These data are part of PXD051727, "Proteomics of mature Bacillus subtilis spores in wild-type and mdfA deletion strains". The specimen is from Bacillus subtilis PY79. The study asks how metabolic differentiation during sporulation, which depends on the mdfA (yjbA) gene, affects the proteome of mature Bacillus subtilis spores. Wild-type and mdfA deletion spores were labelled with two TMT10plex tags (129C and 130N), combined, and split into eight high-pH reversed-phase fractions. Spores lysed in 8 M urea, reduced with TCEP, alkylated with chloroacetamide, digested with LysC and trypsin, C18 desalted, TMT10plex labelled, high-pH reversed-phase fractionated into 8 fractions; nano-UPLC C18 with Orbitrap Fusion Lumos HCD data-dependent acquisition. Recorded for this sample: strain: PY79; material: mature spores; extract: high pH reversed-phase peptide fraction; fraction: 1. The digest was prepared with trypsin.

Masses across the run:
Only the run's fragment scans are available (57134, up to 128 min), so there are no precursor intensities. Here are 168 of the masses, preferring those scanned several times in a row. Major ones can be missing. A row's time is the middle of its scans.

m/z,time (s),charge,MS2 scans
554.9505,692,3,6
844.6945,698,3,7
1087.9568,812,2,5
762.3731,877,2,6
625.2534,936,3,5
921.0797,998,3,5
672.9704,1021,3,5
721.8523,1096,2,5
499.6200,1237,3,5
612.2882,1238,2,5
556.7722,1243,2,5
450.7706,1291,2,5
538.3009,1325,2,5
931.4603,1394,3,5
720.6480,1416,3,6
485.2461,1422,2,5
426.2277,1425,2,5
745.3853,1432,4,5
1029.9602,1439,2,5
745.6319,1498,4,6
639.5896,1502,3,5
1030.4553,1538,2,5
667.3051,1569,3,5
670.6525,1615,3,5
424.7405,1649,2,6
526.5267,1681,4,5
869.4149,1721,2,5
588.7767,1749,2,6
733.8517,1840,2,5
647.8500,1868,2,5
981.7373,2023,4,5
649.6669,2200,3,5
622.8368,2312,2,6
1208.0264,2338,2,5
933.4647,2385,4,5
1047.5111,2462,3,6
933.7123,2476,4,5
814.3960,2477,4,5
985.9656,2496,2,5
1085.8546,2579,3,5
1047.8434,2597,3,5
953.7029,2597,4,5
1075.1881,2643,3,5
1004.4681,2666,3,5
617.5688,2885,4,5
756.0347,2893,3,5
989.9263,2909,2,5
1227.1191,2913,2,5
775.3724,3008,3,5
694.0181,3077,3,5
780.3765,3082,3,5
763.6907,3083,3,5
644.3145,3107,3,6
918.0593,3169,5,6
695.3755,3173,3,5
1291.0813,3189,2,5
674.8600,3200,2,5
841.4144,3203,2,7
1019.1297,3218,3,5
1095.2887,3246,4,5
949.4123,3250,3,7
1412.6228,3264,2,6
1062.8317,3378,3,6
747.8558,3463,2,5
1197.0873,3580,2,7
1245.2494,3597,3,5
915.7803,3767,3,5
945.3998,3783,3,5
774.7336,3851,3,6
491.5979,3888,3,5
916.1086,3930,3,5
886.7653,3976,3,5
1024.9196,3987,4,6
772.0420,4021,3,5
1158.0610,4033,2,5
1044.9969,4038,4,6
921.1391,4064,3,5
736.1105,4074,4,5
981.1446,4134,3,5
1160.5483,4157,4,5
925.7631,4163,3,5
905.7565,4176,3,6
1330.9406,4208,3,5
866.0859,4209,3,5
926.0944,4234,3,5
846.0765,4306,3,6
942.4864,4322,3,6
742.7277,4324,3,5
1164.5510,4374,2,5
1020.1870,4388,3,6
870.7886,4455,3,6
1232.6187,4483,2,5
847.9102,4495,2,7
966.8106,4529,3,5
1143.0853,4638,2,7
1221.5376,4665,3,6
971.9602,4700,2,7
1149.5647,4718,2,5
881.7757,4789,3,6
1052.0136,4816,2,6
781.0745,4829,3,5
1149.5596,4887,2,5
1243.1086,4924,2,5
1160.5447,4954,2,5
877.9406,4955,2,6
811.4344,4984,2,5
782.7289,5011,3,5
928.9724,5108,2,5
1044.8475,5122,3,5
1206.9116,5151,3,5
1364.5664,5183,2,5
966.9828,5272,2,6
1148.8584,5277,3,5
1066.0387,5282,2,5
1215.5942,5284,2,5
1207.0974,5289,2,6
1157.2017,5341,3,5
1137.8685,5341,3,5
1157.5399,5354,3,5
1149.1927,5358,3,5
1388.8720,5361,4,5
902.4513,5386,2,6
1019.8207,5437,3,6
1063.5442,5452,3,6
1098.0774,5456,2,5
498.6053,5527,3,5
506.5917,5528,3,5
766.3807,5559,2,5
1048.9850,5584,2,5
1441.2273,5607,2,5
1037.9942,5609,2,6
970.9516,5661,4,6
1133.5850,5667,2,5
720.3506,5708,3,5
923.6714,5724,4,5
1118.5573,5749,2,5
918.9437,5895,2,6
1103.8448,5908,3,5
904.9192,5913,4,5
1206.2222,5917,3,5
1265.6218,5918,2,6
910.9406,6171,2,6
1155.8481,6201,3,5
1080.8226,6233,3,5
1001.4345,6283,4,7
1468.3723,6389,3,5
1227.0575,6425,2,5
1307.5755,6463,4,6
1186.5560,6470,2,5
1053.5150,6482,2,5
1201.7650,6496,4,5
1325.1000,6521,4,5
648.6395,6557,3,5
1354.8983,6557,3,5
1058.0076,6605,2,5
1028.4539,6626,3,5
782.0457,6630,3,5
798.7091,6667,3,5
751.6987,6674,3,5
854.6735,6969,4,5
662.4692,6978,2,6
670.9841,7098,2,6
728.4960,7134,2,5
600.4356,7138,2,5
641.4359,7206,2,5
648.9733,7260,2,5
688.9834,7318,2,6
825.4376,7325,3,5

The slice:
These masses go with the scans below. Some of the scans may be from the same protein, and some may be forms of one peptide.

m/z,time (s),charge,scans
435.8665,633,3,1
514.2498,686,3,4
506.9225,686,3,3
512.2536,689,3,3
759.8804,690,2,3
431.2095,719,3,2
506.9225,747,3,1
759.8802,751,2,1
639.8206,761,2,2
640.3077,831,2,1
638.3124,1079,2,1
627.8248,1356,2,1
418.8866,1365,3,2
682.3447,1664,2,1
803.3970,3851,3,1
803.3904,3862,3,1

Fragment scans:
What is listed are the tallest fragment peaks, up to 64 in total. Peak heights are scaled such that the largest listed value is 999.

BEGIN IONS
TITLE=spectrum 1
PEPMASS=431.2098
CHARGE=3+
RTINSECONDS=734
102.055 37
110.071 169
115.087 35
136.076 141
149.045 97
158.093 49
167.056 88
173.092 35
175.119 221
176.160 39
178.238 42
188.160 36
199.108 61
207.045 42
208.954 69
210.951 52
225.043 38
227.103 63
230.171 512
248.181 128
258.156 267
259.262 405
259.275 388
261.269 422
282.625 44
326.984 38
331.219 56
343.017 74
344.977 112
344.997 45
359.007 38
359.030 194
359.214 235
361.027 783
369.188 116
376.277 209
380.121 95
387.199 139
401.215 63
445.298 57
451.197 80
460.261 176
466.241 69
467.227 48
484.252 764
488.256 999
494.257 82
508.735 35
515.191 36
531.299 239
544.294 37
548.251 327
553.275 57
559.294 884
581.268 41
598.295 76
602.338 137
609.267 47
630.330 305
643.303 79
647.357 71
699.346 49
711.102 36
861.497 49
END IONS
What it could be:
  [TMT6plex]-EEAANPEM[Oxidation]R - secure, 99%
From: Uncharacterized membrane protein YuzA (yuzA, O32087)
Peak assignments:
ion	m/z
y1 +R	175.119
y3 +EM[Oxidation]	451.197
y4 +P	548.251
b1 +[TMT6plex]-E	359.214
b2 +E	488.256
b3 +A	559.294
b4 +A	630.330
y1-NH3	158.093
y2-CH4SO	258.156
y3-CH4SO	387.199
y4-CH4SO	484.252
y5-CH4SO	598.295
a1	331.219
a2	460.261
a3	531.299
a4	602.338
imm(E)	102.055
cleaved tag	230.171

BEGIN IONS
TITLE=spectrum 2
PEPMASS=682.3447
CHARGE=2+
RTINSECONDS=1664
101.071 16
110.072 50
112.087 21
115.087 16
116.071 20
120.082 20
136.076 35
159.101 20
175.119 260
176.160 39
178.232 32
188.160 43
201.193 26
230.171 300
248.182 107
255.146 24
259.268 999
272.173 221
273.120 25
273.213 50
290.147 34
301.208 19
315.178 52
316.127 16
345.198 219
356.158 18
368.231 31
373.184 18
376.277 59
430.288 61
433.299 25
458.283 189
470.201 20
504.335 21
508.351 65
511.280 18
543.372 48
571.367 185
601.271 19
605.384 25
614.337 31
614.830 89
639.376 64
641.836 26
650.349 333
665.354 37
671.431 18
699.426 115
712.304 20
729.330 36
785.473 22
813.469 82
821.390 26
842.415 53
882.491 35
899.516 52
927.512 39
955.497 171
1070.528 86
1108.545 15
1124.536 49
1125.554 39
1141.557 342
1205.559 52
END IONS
What it could be:
  [TMT6plex]-DLIQNNM[Oxidation]DR - secure, 99%
From: Putative tRNA (cytidine(34)-2'-O)-methyltransferase (cspR, O31590)
Peak assignments:
ion	m/z
y1 +R	175.119
y2 +D	290.147
b1 +[TMT6plex]-D	345.198
b2 +L	458.283
b3 +I	571.367
b4 +Q	699.426
b5 +N	813.469
b6 +N	927.512
y2-NH3	273.120
y3-CH4SO	373.184
y5-CH4SO	601.271
y6-CH4SO	729.330
y7-CH4SO	842.415
y8-CH4SO	955.497
a2	430.288
a3	543.372
a4	671.431
a5	785.473
a6	899.516
prec-CH4SO++	650.349
imm(Q)	101.071
imm(R-NH3)	112.087
cleaved tag	230.171

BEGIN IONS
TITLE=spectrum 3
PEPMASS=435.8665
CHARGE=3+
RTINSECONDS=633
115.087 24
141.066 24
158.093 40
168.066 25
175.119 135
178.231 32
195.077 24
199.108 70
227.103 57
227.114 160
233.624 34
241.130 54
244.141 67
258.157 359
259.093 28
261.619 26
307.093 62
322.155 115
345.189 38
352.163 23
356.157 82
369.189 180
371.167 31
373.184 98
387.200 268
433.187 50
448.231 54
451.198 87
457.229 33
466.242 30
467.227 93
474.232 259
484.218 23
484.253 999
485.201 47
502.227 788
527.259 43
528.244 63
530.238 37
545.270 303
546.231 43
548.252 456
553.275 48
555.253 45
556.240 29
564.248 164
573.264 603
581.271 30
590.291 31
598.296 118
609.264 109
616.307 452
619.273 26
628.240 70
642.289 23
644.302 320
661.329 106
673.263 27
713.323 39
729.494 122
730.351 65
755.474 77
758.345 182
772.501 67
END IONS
Relative to scan 1, this peptide measures about 13.97 Da heavier. The peaks in common include scan 1's y1, y3 and y4. Shifted by that mass: that scan's b1 to 373.184 (b3 here), b2 to 502.227 (b4 here), b3 to 573.264 (b5 here), b4 to 644.302 (b6 here).
What it could be:
  SREEAANPEM[Oxidation]R - secure, 99%
From: Uncharacterized membrane protein YuzA (yuzA, O32087)
Peak assignments:
ion	m/z
y1 +R	175.119
y2 +M[Oxidation]	322.155
y3 +E	451.198
y4 +P	548.252
b2 +SR	244.141
b3 +E	373.184
b4 +E	502.227
b5 +A	573.264
b6 +A	644.302
b7 +N	758.345
y1-NH3	158.093
y2-CH4SO	258.157
y3-CH4SO	387.200
y3-H2O	433.187
y4-CH4SO	484.253
y4-H2O	530.238
y5-CH4SO	598.296
b2-NH3	227.114
b3-NH3	356.157
b4-H2O	484.218
b4-NH3	485.201
b5-H2O	555.253
b5-NH3	556.240
a3	345.189
a4	474.232
a5	545.270
a6	616.307
a7	730.351
PE-CO internal	199.108
PE internal	227.103
EE internal	259.093

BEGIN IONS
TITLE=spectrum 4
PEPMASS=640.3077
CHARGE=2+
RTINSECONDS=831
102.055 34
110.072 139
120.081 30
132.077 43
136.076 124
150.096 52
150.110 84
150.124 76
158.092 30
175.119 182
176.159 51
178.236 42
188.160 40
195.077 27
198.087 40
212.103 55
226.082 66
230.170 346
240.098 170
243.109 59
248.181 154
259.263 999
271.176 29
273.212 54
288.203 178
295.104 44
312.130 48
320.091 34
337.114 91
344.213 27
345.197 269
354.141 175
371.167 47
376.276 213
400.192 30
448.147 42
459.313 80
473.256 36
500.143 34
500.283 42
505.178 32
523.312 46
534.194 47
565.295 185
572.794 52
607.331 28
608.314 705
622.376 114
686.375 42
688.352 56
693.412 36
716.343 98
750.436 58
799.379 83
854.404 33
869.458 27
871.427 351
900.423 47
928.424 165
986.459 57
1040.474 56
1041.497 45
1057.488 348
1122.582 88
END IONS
What it could be:
  [TMT6plex]-N[Deamidated]QENM[Oxidation]EIR - uncertain, 50%
  [TMT6plex]-NQ[Deamidated]ENM[Oxidation]EIR - outside chance, 10%
  anything else - uncertain, 40%
Positional isomers that this scan does not fully resolve.
From: Putative aminopeptidase YhfE (yhfE, O07603), if the peptide is right
Peak assignments for the leading candidate:
ion	m/z
y1 +R	175.119
y2 +I	288.203
b1 +[TMT6plex]-N[Deamidated]	345.197
b2 +Q	473.256
b4 +EN	716.343
y1-NH3	158.092
y2-NH3	271.176
y4-CH4SO	500.283
y7-CH4SO	871.427
b5-CH4SO	799.379
b6-CH4SO	928.424
prec-CH4SO++	608.314
imm(E)	102.055
cleaved tag	230.170

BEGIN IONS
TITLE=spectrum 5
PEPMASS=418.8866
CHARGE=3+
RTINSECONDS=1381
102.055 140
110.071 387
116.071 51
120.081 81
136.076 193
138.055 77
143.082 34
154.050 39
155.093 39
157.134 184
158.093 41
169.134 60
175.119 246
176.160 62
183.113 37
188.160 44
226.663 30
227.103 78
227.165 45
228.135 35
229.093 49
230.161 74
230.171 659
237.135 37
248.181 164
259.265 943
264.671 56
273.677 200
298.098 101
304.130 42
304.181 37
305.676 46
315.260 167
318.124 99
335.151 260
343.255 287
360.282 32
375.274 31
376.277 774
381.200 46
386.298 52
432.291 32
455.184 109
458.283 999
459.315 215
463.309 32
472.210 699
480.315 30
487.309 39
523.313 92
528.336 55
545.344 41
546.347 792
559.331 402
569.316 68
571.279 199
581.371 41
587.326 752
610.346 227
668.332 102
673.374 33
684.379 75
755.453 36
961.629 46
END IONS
What it could be:
  [TMT6plex]-LDEPVHC[Carbamidomethyl]R - secure, 99%
From: Putative aminopeptidase YhfE (yhfE, O07603)
Peak assignments:
ion	m/z
y1 +R	175.119
y2 +C[Carbamidomethyl]	335.151
y3 +H	472.210
y4 +V	571.279
y5 +P	668.332
b1 +[TMT6plex]-L	343.255
b2 +D	458.283
b3 +E	587.326
b4 +P	684.379
y1-NH3	158.093
y2-NH3	318.124
y3-NH3	455.184
b3-H2O	569.316
a1	315.260
a3	559.331
EP internal	227.103
VH internal	237.135
HC[Carbamidomethyl] internal	298.098
imm(E)	102.055
imm(H)	110.071
cleaved tag	230.171

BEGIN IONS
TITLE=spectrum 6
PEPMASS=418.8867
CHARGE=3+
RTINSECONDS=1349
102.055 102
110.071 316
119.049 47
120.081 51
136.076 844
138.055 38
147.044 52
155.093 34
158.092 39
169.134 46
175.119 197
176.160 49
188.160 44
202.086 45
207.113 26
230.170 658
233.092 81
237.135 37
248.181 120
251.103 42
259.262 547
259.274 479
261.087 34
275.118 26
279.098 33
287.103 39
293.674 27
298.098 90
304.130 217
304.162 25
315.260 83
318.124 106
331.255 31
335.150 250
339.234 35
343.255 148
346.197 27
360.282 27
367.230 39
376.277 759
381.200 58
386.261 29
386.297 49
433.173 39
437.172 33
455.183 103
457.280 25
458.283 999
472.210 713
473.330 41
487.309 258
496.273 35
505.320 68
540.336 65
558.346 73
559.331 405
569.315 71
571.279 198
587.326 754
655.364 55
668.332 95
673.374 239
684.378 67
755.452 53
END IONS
The same precursor as scan 5. Recurring here: that scan's b2, b3, b4, y1, y2, y3, y4 and y5.
What it could be:
  [TMT6plex]-LDEPVHC[Carbamidomethyl]R - secure, 99%
From: Putative aminopeptidase YhfE (yhfE, O07603)
Peak assignments:
ion	m/z
y1 +R	175.119
y2 +C[Carbamidomethyl]	335.150
y3 +H	472.210
y4 +V	571.279
y5 +P	668.332
b1 +[TMT6plex]-L	343.255
b2 +D	458.283
b3 +E	587.326
b4 +P	684.378
y1-NH3	158.092
y2-NH3	318.124
y3-NH3	455.183
b3-H2O	569.315
a1	315.260
a3	559.331
VH internal	237.135
HC[Carbamidomethyl] internal	298.098
imm(E)	102.055
imm(H)	110.071
cleaved tag	230.170

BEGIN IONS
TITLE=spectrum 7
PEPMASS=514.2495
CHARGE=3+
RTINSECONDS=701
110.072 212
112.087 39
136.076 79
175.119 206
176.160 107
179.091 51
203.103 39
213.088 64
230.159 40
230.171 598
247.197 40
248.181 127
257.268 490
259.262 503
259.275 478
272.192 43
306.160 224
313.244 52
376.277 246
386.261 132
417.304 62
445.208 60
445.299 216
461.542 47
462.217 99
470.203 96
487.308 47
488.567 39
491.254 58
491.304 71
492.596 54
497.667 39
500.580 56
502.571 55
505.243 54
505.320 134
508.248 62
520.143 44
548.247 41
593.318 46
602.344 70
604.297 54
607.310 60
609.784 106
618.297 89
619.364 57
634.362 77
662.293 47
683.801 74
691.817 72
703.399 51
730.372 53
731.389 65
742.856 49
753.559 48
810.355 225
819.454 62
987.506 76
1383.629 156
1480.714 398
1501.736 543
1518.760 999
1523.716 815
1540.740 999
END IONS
What it could be: unassigned

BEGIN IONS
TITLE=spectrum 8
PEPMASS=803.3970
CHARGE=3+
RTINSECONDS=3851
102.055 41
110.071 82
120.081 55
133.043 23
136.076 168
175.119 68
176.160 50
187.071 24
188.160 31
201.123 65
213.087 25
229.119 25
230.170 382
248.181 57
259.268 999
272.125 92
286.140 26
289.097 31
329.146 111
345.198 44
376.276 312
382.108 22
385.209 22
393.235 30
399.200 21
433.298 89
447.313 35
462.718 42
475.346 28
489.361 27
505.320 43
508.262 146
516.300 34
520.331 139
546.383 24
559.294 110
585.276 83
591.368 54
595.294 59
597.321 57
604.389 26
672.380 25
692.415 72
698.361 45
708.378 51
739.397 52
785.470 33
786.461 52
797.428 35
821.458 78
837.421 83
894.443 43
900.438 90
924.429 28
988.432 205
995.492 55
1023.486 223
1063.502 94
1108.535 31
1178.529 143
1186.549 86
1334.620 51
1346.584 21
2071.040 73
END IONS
What it could be:
  [TMT6plex]-YN[Deamidated]SIEGEYC[Carbamidomethyl]QIETASGK[TMT6plex] - secure, 99%
From: Putative aminopeptidase YhfE (yhfE, O07603)
Peak assignments:
ion	m/z
y1 +K[TMT6plex]	376.276
y2 +G	433.298
y3 +S	520.331
y4 +A	591.368
y5 +T	692.415
y6 +E	821.458
b1 +[TMT6plex]-Y	393.235
b2 +N[Deamidated]	508.262
b3 +S	595.294
b4 +I	708.378
b5 +E	837.421
b6 +G	894.443
b7 +E	1023.486
b8 +Y	1186.549
b9 +C[Carbamidomethyl]	1346.584
a7	995.492
imm(E)	102.055
imm(C(cam))	133.043
imm(Y)	136.076
cleaved tag	230.170

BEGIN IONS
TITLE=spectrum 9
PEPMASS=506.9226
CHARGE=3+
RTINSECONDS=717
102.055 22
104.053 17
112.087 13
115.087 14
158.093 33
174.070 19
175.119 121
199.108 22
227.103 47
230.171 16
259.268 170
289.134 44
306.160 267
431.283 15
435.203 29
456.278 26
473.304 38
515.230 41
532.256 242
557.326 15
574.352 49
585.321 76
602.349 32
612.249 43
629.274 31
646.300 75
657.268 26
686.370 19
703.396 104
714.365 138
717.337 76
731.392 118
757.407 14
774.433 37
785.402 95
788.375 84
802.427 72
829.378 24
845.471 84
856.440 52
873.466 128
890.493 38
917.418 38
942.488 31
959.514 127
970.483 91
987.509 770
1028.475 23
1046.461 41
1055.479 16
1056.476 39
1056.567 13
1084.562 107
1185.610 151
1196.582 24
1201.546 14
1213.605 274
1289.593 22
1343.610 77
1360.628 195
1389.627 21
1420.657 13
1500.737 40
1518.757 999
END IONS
What it could be:
  [TMT6plex]-SREEAANPEMR - secure, 99%
From: Uncharacterized membrane protein YuzA (yuzA, O32087)
Peak assignments:
ion	m/z
y1 +R	175.119
y2 +M	306.160
y3 +E	435.203
y4 +P	532.256
y5 +N	646.300
y6 +A	717.337
y7 +A	788.375
y8 +E	917.418
y9 +E	1046.461
b2 +[TMT6plex]-SR	473.304
b3 +E	602.349
b4 +E	731.392
b5 +A	802.427
b6 +A	873.466
b7 +N	987.509
b8 +P	1084.562
b9 +E	1213.605
y1-NH3	158.093
y2-NH3	289.134
y4-NH3	515.230
y5-NH3	629.274
b2-NH3	456.278
b3-NH3	585.321
b4-NH3	714.365
b5-NH3	785.402
b6-NH3	856.440
b7-NH3	970.483
b9-NH3	1196.582
a3	574.352
a4	703.396
a5	774.433
a6	845.471
a7	959.514
a8	1056.567
a9	1185.610
prec	1518.757
PE-CO internal	199.108
PE internal	227.103
imm(E)	102.055
imm(M)	104.053
imm(R-NH3)	112.087
cleaved tag	230.171

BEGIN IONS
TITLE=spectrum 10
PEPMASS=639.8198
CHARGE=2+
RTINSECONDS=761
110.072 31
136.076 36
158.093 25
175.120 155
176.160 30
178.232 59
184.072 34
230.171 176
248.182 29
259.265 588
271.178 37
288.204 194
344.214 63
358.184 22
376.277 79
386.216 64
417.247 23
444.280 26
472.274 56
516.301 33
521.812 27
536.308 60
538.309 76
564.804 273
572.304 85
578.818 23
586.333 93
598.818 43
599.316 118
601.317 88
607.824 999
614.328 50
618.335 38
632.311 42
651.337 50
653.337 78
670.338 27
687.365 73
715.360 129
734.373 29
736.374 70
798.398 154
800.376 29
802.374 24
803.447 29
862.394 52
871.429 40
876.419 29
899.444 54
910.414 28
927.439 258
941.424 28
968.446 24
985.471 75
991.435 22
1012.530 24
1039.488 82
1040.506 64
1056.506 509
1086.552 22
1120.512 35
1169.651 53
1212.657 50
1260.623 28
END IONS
What it could be:
  [TMT6plex]-NQENM[Oxidation]EIR - probable, 90%
From: Putative aminopeptidase YhfE (yhfE, O07603)
Peak assignments:
ion	m/z
y1 +R	175.120
y2 +I	288.204
y3 +E	417.247
b1 +[TMT6plex]-N	344.214
b2 +Q	472.274
b3 +E	601.317
b4 +N	715.360
b5 +M[Oxidation]	862.394
b6 +E	991.435
y1-NH3	158.093
y2-NH3	271.178
y5-CH4SO	614.328
y7-CH4SO	871.429
b5-CH4SO	798.398
b6-CH4SO	927.439
a2	444.280
a4	687.365
prec-CH4SO++	607.824
cleaved tag	230.171

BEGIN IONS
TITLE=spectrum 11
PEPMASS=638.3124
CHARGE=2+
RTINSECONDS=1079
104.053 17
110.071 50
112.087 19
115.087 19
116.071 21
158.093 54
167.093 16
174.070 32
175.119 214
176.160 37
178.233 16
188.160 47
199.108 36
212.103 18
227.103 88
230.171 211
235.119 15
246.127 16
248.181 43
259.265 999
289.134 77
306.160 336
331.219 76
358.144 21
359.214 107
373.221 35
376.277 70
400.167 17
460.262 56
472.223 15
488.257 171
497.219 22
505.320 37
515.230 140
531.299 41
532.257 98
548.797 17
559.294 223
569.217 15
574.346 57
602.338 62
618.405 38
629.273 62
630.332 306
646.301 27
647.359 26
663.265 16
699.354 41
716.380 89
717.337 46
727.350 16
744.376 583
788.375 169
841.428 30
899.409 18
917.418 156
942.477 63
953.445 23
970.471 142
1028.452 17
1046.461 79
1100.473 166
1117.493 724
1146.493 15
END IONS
Compared with scan 1, the neutral mass is about 16.00 Da lighter. Recurring here: scan 1's b1, b2, b3, b4 and y1. Shifted by that mass: that scan's y4 to 532.257.
What it could be:
  [TMT6plex]-EEAANPEMR - secure, 99%
From: Uncharacterized membrane protein YuzA (yuzA, O32087)
Peak assignments:
ion	m/z
y1 +R	175.119
y2 +M	306.160
y4 +PE	532.257
y5 +N	646.301
y6 +A	717.337
y7 +A	788.375
y8 +E	917.418
b1 +[TMT6plex]-E	359.214
b2 +E	488.257
b3 +A	559.294
b4 +A	630.332
b5 +N	744.376
b6 +P	841.428
b7 +E	970.471
y1-NH3	158.093
y2-NH3	289.134
y4-NH3	515.230
y5-NH3	629.273
y8-H2O	899.409
b5-NH3	727.350
b7-NH3	953.445
a1	331.219
a2	460.262
a3	531.299
a4	602.338
a5	716.380
a7	942.477
PE-CO internal	199.108
NP internal	212.103
PE internal	227.103
PEM internal	358.144
imm(M)	104.053
imm(R-NH3)	112.087
cleaved tag	230.171

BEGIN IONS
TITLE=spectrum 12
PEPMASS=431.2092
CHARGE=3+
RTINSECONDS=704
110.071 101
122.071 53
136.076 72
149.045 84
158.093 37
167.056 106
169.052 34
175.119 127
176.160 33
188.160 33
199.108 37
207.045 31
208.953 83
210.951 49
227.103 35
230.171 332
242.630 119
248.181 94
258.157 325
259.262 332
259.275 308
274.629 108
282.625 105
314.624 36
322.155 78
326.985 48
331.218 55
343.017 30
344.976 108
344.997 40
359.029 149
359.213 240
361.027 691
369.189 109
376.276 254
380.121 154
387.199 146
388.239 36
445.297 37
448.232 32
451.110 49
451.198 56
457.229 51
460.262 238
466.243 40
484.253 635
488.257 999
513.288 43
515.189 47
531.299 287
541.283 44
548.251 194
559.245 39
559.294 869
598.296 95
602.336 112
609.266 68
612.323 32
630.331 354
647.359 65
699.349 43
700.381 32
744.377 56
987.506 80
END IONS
The same precursor as scan 1. Shared peaks include scan 1's b1, b2, b3, b4, y1, y3 and y4.
What it could be:
  [TMT6plex]-EEAANPEM[Oxidation]R - secure, 99%
From: Uncharacterized membrane protein YuzA (yuzA, O32087)
Peak assignments:
ion	m/z
y1 +R	175.119
y2 +M[Oxidation]	322.155
y3 +E	451.198
y4 +P	548.251
y4++	274.629
b1 +[TMT6plex]-E	359.213
b2 +E	488.257
b3 +A	559.294
b4 +A	630.331
b5 +N	744.377
y1-NH3	158.093
y2-CH4SO	258.157
y3-CH4SO	387.199
y4-CH4SO	484.253
y4-CH4SO++	242.630
y5-CH4SO	598.296
b3-H2O	541.283
b4-H2O	612.323
a1	331.218
a2	460.262
a3	531.299
a4	602.336
PE-CO internal	199.108
PE internal	227.103
cleaved tag	230.171

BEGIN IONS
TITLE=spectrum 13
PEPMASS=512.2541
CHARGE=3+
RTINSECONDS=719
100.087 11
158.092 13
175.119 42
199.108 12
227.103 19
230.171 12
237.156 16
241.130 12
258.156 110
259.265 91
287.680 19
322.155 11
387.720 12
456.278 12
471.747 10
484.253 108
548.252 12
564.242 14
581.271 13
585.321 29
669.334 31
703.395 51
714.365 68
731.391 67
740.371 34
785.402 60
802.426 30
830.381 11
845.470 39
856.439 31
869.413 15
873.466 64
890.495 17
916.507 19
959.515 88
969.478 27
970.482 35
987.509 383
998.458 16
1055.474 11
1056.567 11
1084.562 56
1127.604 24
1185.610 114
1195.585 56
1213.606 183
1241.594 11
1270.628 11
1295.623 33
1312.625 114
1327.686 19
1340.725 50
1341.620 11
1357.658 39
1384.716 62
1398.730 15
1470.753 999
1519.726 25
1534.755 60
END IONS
Compared with scan 3, the neutral mass is about 229.16 Da heavier. Recurring here: scan 3's y1, y2 and y4. Shifted by that mass: that scan's b4 to 731.391, b5 to 802.426, b6 to 873.466, b7 to 987.509.
What it could be:
  [TMT6plex]-SREEAANPEM[Oxidation]R - secure, 99%
From: Uncharacterized membrane protein YuzA (yuzA, O32087)
Peak assignments:
ion	m/z
y1 +R	175.119
y2 +M[Oxidation]	322.155
y4 +PE	548.252
b2++ +[TMT6plex]-SR	237.156
b4 +EE	731.391
b5 +A	802.426
b6 +A	873.466
b7 +N	987.509
b8 +P	1084.562
b9 +E	1213.606
y1-NH3	158.092
y2-CH4SO	258.156
y4-CH4SO	484.253
y6-CH4SO	669.334
y7-CH4SO	740.371
y8-CH4SO	869.413
y9-CH4SO	998.458
b2-NH3	456.278
b3-NH3	585.321
b4-NH3	714.365
b5-NH3	785.402
b6-NH3	856.439
b7-NH3	970.482
b9-H2O	1195.585
a4	703.395
a6	845.470
a7	959.515
a8	1056.567
a9	1185.610
prec	1534.755
cleaved tag	230.171

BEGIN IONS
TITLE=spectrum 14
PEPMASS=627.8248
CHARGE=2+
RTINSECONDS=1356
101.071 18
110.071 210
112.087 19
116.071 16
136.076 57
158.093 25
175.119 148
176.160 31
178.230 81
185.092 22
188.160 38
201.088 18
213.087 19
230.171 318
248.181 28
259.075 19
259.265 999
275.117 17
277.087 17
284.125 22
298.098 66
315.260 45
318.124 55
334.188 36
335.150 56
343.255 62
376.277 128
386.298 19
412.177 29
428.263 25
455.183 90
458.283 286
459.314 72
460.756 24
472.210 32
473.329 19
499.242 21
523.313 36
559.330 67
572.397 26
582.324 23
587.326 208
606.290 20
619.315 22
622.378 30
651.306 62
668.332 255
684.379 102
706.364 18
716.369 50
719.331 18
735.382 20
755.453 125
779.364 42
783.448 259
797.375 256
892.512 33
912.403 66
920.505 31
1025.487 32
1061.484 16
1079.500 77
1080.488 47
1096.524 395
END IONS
Same neutral mass as scan 5, at another charge and at about the same time. The peaks in common include scan 5's b1, b2, b3, b4, y1, y2, y3 and y5.
What it could be:
  [TMT6plex]-LDEPVHC[Carbamidomethyl]R - secure, 99%
From: Putative aminopeptidase YhfE (yhfE, O07603)
Peak assignments:
ion	m/z
y1 +R	175.119
y2 +C[Carbamidomethyl]	335.150
y3 +H	472.210
y5 +PV	668.332
y6 +E	797.375
y7 +D	912.403
b1 +[TMT6plex]-L	343.255
b2 +D	458.283
b3 +E	587.326
b4 +P	684.379
b5 +V	783.448
b6 +H	920.505
b6++	460.756
y1-NH3	158.093
y2-NH3	318.124
y3-NH3	455.183
y5-NH3	651.306
y6-H2O	779.364
a1	315.260
a3	559.330
a5	755.453
a6	892.512
prec-NH3++	619.315
HC[Carbamidomethyl] internal	298.098
PVH internal	334.188
imm(H)	110.071
imm(R-NH3)	112.087
cleaved tag	230.171

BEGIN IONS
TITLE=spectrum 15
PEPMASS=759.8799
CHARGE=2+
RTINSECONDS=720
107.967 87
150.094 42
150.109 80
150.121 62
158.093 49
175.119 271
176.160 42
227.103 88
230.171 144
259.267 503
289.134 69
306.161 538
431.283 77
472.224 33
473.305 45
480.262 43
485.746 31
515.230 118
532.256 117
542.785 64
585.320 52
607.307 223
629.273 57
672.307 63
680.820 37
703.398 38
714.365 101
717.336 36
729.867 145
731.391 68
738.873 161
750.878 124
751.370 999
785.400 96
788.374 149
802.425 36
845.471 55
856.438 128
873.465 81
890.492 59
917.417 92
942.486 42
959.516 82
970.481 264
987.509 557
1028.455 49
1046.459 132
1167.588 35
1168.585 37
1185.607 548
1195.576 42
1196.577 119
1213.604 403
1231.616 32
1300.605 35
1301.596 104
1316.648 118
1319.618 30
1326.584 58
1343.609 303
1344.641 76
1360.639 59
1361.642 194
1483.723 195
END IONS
Same neutral mass as scan 9, at another charge and at about the same time. Recurring here: scan 9's b9, y1, y2, y4, y6, y7, y8 and y9.
What it could be:
  [TMT6plex]-SREEAANPEMR - secure, 99%
From: Uncharacterized membrane protein YuzA (yuzA, O32087)
Peak assignments:
ion	m/z
y1 +R	175.119
y2 +M	306.161
y4 +PE	532.256
y6 +AN	717.336
y7 +A	788.374
y8 +E	917.417
y9 +E	1046.459
b2 +[TMT6plex]-SR	473.305
b4 +EE	731.391
b5 +A	802.425
b6 +A	873.465
b7 +N	987.509
b8++ +P	542.785
b9 +E	1213.604
b9++	607.307
b10 +M	1344.641
y1-NH3	158.093
y2-NH3	289.134
y4-NH3	515.230
y5-NH3	629.273
y9-H2O	1028.455
b3-NH3	585.320
b4-NH3	714.365
b5-NH3	785.400
b6-NH3	856.438
b7-NH3	970.481
b7-NH3++	485.746
b9-NH3	1196.577
a4	703.398
a6	845.471
a7	959.516
a9	1185.607
a10	1316.648
prec-H2O++	750.878
prec-NH3++	751.370
PE internal	227.103
cleaved tag	230.171

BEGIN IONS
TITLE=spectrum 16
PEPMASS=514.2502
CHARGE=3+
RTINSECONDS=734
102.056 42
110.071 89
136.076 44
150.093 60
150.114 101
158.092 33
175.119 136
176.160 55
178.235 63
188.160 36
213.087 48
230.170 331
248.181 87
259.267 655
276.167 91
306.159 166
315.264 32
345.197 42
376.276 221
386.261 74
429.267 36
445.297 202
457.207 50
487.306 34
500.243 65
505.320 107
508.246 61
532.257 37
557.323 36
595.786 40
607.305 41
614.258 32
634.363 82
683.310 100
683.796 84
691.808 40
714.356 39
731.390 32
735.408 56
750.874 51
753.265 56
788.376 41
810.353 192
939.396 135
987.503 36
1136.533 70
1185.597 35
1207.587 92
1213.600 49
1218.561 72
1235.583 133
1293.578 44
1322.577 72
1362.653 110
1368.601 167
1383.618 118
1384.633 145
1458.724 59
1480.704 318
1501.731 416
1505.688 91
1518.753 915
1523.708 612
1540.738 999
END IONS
What it could be:
  [TMT6plex]-SREEAANPEMR with a sodium ion in place of a proton (+21.982 Da); the site is not settled - uncertain, 40%
  anything else - uncertain, 60%
From: Uncharacterized membrane protein YuzA (yuzA, O32087), if the peptide is right
Peak assignments:
ion	m/z
y1 +R	175.119
y2 +M	306.159
y7	810.353
y8 +E	939.396
b4	731.390
b7 +AAN	987.503
b9 +PE[Cation:Na]	1235.583
y1-NH3	158.092
b4-NH3	714.356
b9-NH3	1218.561
a9	1207.587
prec-H2O+++	508.246
prec	1540.738
imm(E)	102.056
cleaved tag	230.170

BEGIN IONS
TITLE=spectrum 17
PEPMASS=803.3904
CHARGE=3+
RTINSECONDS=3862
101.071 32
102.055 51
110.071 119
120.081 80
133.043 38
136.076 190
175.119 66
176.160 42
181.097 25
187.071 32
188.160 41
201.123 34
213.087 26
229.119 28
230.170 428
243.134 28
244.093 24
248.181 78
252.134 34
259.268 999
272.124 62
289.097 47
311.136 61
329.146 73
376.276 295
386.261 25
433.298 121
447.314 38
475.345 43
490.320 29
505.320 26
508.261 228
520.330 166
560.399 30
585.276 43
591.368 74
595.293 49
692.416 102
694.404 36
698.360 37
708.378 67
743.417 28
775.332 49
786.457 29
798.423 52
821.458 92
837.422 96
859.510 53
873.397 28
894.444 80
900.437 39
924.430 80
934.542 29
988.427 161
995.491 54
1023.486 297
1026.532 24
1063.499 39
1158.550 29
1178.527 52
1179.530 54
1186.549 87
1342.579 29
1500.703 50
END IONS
Same precursor as scan 8 and at about the same time. Shared peaks include that scan's b7, b8, y1, y2, y3, y4, y5 and y6.
What it could be:
  [TMT6plex]-YN[Deamidated]SIEGEYC[Carbamidomethyl]QIETASGK[TMT6plex] - secure, 98%
From: Putative aminopeptidase YhfE (yhfE, O07603)
Peak assignments:
ion	m/z
y1 +K[TMT6plex]	376.276
y2 +G	433.298
y3 +S	520.330
y4 +A	591.368
y5 +T	692.416
y6 +E	821.458
y7 +I	934.542
b2 +[TMT6plex]-YN[Deamidated]	508.261
b3 +S	595.293
b4 +I	708.378
b5 +E	837.422
b6 +G	894.444
b7 +E	1023.486
b8 +Y	1186.549
a7	995.491
a8	1158.550
imm(Q)	101.071
imm(E)	102.055
imm(C(cam))	133.043
imm(Y)	136.076
cleaved tag	230.170

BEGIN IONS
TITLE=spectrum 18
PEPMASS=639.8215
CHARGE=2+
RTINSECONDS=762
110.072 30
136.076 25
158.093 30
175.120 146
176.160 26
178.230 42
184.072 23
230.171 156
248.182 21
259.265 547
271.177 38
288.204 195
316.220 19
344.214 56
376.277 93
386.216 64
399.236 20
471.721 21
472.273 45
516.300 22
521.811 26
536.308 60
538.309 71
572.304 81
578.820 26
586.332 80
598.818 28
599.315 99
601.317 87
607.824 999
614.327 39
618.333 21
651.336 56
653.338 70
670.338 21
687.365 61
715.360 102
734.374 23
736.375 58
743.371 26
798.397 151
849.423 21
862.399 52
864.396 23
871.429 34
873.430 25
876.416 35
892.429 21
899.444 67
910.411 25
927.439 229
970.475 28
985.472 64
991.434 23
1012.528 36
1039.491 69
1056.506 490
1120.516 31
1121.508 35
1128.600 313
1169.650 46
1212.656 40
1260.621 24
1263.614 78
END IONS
Same precursor as scan 10 and at about the same time. Recurring here: scan 10's b1, b2, b3, b4, b5, b6, y1 and y2.
What it could be:
  [TMT6plex]-NQENM[Oxidation]EIR - probable, 90%
From: Putative aminopeptidase YhfE (yhfE, O07603)
Peak assignments:
ion	m/z
y1 +R	175.120
y2 +I	288.204
b1 +[TMT6plex]-N	344.214
b2 +Q	472.273
b3 +E	601.317
b4 +N	715.360
b5 +M[Oxidation]	862.399
b6 +E	991.434
y1-NH3	158.093
y2-NH3	271.177
y3-H2O	399.236
y5-CH4SO	614.327
y6-CH4SO	743.371
y7-CH4SO	871.429
b5-CH4SO	798.397
b6-CH4SO	927.439
a1	316.220
a4	687.365
prec-CH4SO++	607.824
cleaved tag	230.171

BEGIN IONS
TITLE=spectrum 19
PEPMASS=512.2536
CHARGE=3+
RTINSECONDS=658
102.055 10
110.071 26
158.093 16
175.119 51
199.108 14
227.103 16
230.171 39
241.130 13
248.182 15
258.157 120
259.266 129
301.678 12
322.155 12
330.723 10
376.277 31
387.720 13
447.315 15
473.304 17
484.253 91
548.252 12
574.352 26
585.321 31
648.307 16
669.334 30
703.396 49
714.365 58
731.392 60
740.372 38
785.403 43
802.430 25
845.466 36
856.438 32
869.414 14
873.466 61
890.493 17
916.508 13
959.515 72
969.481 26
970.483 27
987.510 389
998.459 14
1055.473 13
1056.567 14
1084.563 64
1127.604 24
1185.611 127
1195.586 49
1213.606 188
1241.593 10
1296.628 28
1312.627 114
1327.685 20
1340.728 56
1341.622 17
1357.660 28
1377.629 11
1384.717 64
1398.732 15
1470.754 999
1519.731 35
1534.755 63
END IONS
The same precursor as scan 13. Recurring here: scan 13's b5, b6, b7, b8, b9, y1, y2 and y4.
What it could be:
  [TMT6plex]-SREEAANPEM[Oxidation]R - secure, 99%
From: Uncharacterized membrane protein YuzA (yuzA, O32087)
Peak assignments:
ion	m/z
y1 +R	175.119
y2 +M[Oxidation]	322.155
y4 +PE	548.252
b2 +[TMT6plex]-SR	473.304
b3++ +E	301.678
b4 +E	731.392
b5 +A	802.430
b6 +A	873.466
b7 +N	987.510
b8 +P	1084.563
b9 +E	1213.606
y1-NH3	158.093
y2-CH4SO	258.157
y4-CH4SO	484.253
y6-CH4SO	669.334
y7-CH4SO	740.372
y8-CH4SO	869.414
y9-CH4SO	998.459
b3-NH3	585.321
b4-NH3	714.365
b5-NH3	785.403
b6-NH3	856.438
b7-NH3	970.483
b9-H2O	1195.586
a3	574.352
a4	703.396
a6	845.466
a7	959.515
a8	1056.567
a9	1185.611
prec	1534.755
imm(E)	102.055
cleaved tag	230.171

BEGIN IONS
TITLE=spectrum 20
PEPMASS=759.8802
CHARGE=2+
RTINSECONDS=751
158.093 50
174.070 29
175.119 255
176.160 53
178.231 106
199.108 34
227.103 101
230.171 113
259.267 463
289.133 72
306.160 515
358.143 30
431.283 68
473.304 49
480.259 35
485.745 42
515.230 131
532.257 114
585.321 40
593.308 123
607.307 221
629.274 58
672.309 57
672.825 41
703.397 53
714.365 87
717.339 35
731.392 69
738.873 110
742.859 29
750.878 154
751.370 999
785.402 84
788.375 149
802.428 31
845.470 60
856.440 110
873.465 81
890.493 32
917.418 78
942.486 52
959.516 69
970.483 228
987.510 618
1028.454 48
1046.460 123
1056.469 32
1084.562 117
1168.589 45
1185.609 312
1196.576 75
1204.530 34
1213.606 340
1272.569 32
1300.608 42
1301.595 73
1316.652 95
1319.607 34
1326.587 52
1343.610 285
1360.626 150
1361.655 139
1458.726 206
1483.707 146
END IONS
Same neutral mass as scan 9, in a different charge state. Shared peaks include that scan's b9, y1, y2, y4, y6, y7, y8 and y9.
What it could be:
  [TMT6plex]-SREEAANPEMR - secure, 99%
From: Uncharacterized membrane protein YuzA (yuzA, O32087)
Peak assignments:
ion	m/z
y1 +R	175.119
y2 +M	306.160
y4 +PE	532.257
y6 +AN	717.339
y7 +A	788.375
y8 +E	917.418
y9 +E	1046.460
b2 +[TMT6plex]-SR	473.304
b4 +EE	731.392
b5 +A	802.428
b6 +A	873.465
b7 +N	987.510
b8 +P	1084.562
b9 +E	1213.606
b9++	607.307
b10++ +M	672.825
y1-NH3	158.093
y2-NH3	289.133
y4-NH3	515.230
y5-NH3	629.274
y9-H2O	1028.454
b3-NH3	585.321
b4-NH3	714.365
b5-NH3	785.402
b6-NH3	856.440
b7-NH3	970.483
b7-NH3++	485.745
b9-NH3	1196.576
a4	703.397
a6	845.470
a7	959.516
a9	1185.609
prec-H2O++	750.878
prec-NH3++	751.370
PE-CO internal	199.108
PE internal	227.103
PEM internal	358.143
cleaved tag	230.171

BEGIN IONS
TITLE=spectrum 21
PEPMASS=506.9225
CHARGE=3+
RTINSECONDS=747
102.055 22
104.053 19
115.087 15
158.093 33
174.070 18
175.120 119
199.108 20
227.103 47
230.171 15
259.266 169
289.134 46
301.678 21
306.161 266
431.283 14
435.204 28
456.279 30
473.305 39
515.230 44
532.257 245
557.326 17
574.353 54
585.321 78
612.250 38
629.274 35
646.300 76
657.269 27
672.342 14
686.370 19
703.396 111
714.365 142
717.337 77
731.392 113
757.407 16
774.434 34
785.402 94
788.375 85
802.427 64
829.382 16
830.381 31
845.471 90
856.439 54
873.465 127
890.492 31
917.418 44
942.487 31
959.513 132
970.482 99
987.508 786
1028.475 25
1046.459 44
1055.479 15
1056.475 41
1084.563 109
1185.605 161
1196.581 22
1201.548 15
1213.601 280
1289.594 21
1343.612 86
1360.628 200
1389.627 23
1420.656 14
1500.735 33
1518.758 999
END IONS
Same neutral mass as scan 20, at another charge and at about the same time. The peaks in common include scan 20's b9, y1, y2, y4, y6, y7, y8 and y9.
What it could be:
  [TMT6plex]-SREEAANPEMR - secure, 99%
From: Uncharacterized membrane protein YuzA (yuzA, O32087)
Peak assignments:
ion	m/z
y1 +R	175.120
y2 +M	306.161
y3 +E	435.204
y4 +P	532.257
y5 +N	646.300
y6 +A	717.337
y7 +A	788.375
y8 +E	917.418
y9 +E	1046.459
b2 +[TMT6plex]-SR	473.305
b3++ +E	301.678
b4 +E	731.392
b5 +A	802.427
b6 +A	873.465
b7 +N	987.508
b8 +P	1084.563
b9 +E	1213.601
y1-NH3	158.093
y2-NH3	289.134
y4-NH3	515.230
y5-NH3	629.274
b2-NH3	456.279
b3-NH3	585.321
b4-NH3	714.365
b5-NH3	785.402
b6-NH3	856.439
b7-NH3	970.482
b9-NH3	1196.581
a3	574.353
a4	703.396
a5	774.434
a6	845.471
a7	959.513
a9	1185.605
prec	1518.758
PE-CO internal	199.108
PE internal	227.103
imm(E)	102.055
imm(M)	104.053
cleaved tag	230.171

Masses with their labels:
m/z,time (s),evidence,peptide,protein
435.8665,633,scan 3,SREEAANPEM[Oxidation]R,yuzA
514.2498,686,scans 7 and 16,"[TMT6plex]-SREEAANPEMR and a sodium ion in place of a proton (+21.982 Da), position not fixed by the fragments (only a guess)","yuzA, if the peptide is right"
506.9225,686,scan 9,[TMT6plex]-SREEAANPEMR,yuzA
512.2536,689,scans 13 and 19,[TMT6plex]-SREEAANPEM[Oxidation]R,yuzA
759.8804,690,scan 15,[TMT6plex]-SREEAANPEMR,yuzA
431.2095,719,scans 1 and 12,[TMT6plex]-EEAANPEM[Oxidation]R,yuzA
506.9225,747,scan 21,[TMT6plex]-SREEAANPEMR,yuzA
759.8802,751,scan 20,[TMT6plex]-SREEAANPEMR,yuzA
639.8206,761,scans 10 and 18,[TMT6plex]-NQENM[Oxidation]EIR,yhfE
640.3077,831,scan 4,[TMT6plex]-N[Deamidated]QENM[Oxidation]EIR (uncertain),"yhfE, if the peptide is right"
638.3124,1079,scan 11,[TMT6plex]-EEAANPEMR,yuzA
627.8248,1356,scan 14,[TMT6plex]-LDEPVHC[Carbamidomethyl]R,yhfE
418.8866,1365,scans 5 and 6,[TMT6plex]-LDEPVHC[Carbamidomethyl]R,yhfE
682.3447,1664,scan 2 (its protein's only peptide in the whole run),[TMT6plex]-DLIQNNM[Oxidation]DR,cspR (rests on one peptide)
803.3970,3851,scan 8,[TMT6plex]-YN[Deamidated]SIEGEYC[Carbamidomethyl]QIETASGK[TMT6plex],yhfE
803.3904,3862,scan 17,[TMT6plex]-YN[Deamidated]SIEGEYC[Carbamidomethyl]QIETASGK[TMT6plex],yhfE

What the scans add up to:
- Scans 1, 3, 9, 11, 12, 13, 15, 19, 20 and 21: 2 peptides of Uncharacterized membrane protein YuzA (yuzA, O32087). These scans cover residues 68-78 of its 78 residues. Scan 16 may belong here too.
- Scans 5, 6, 8, 10, 14, 17 and 18: 3 peptides of Putative aminopeptidase YhfE (yhfE, O07603). These scans cover residues 95-111 and 136-151 of its 346 residues. Scan 4 may belong here too.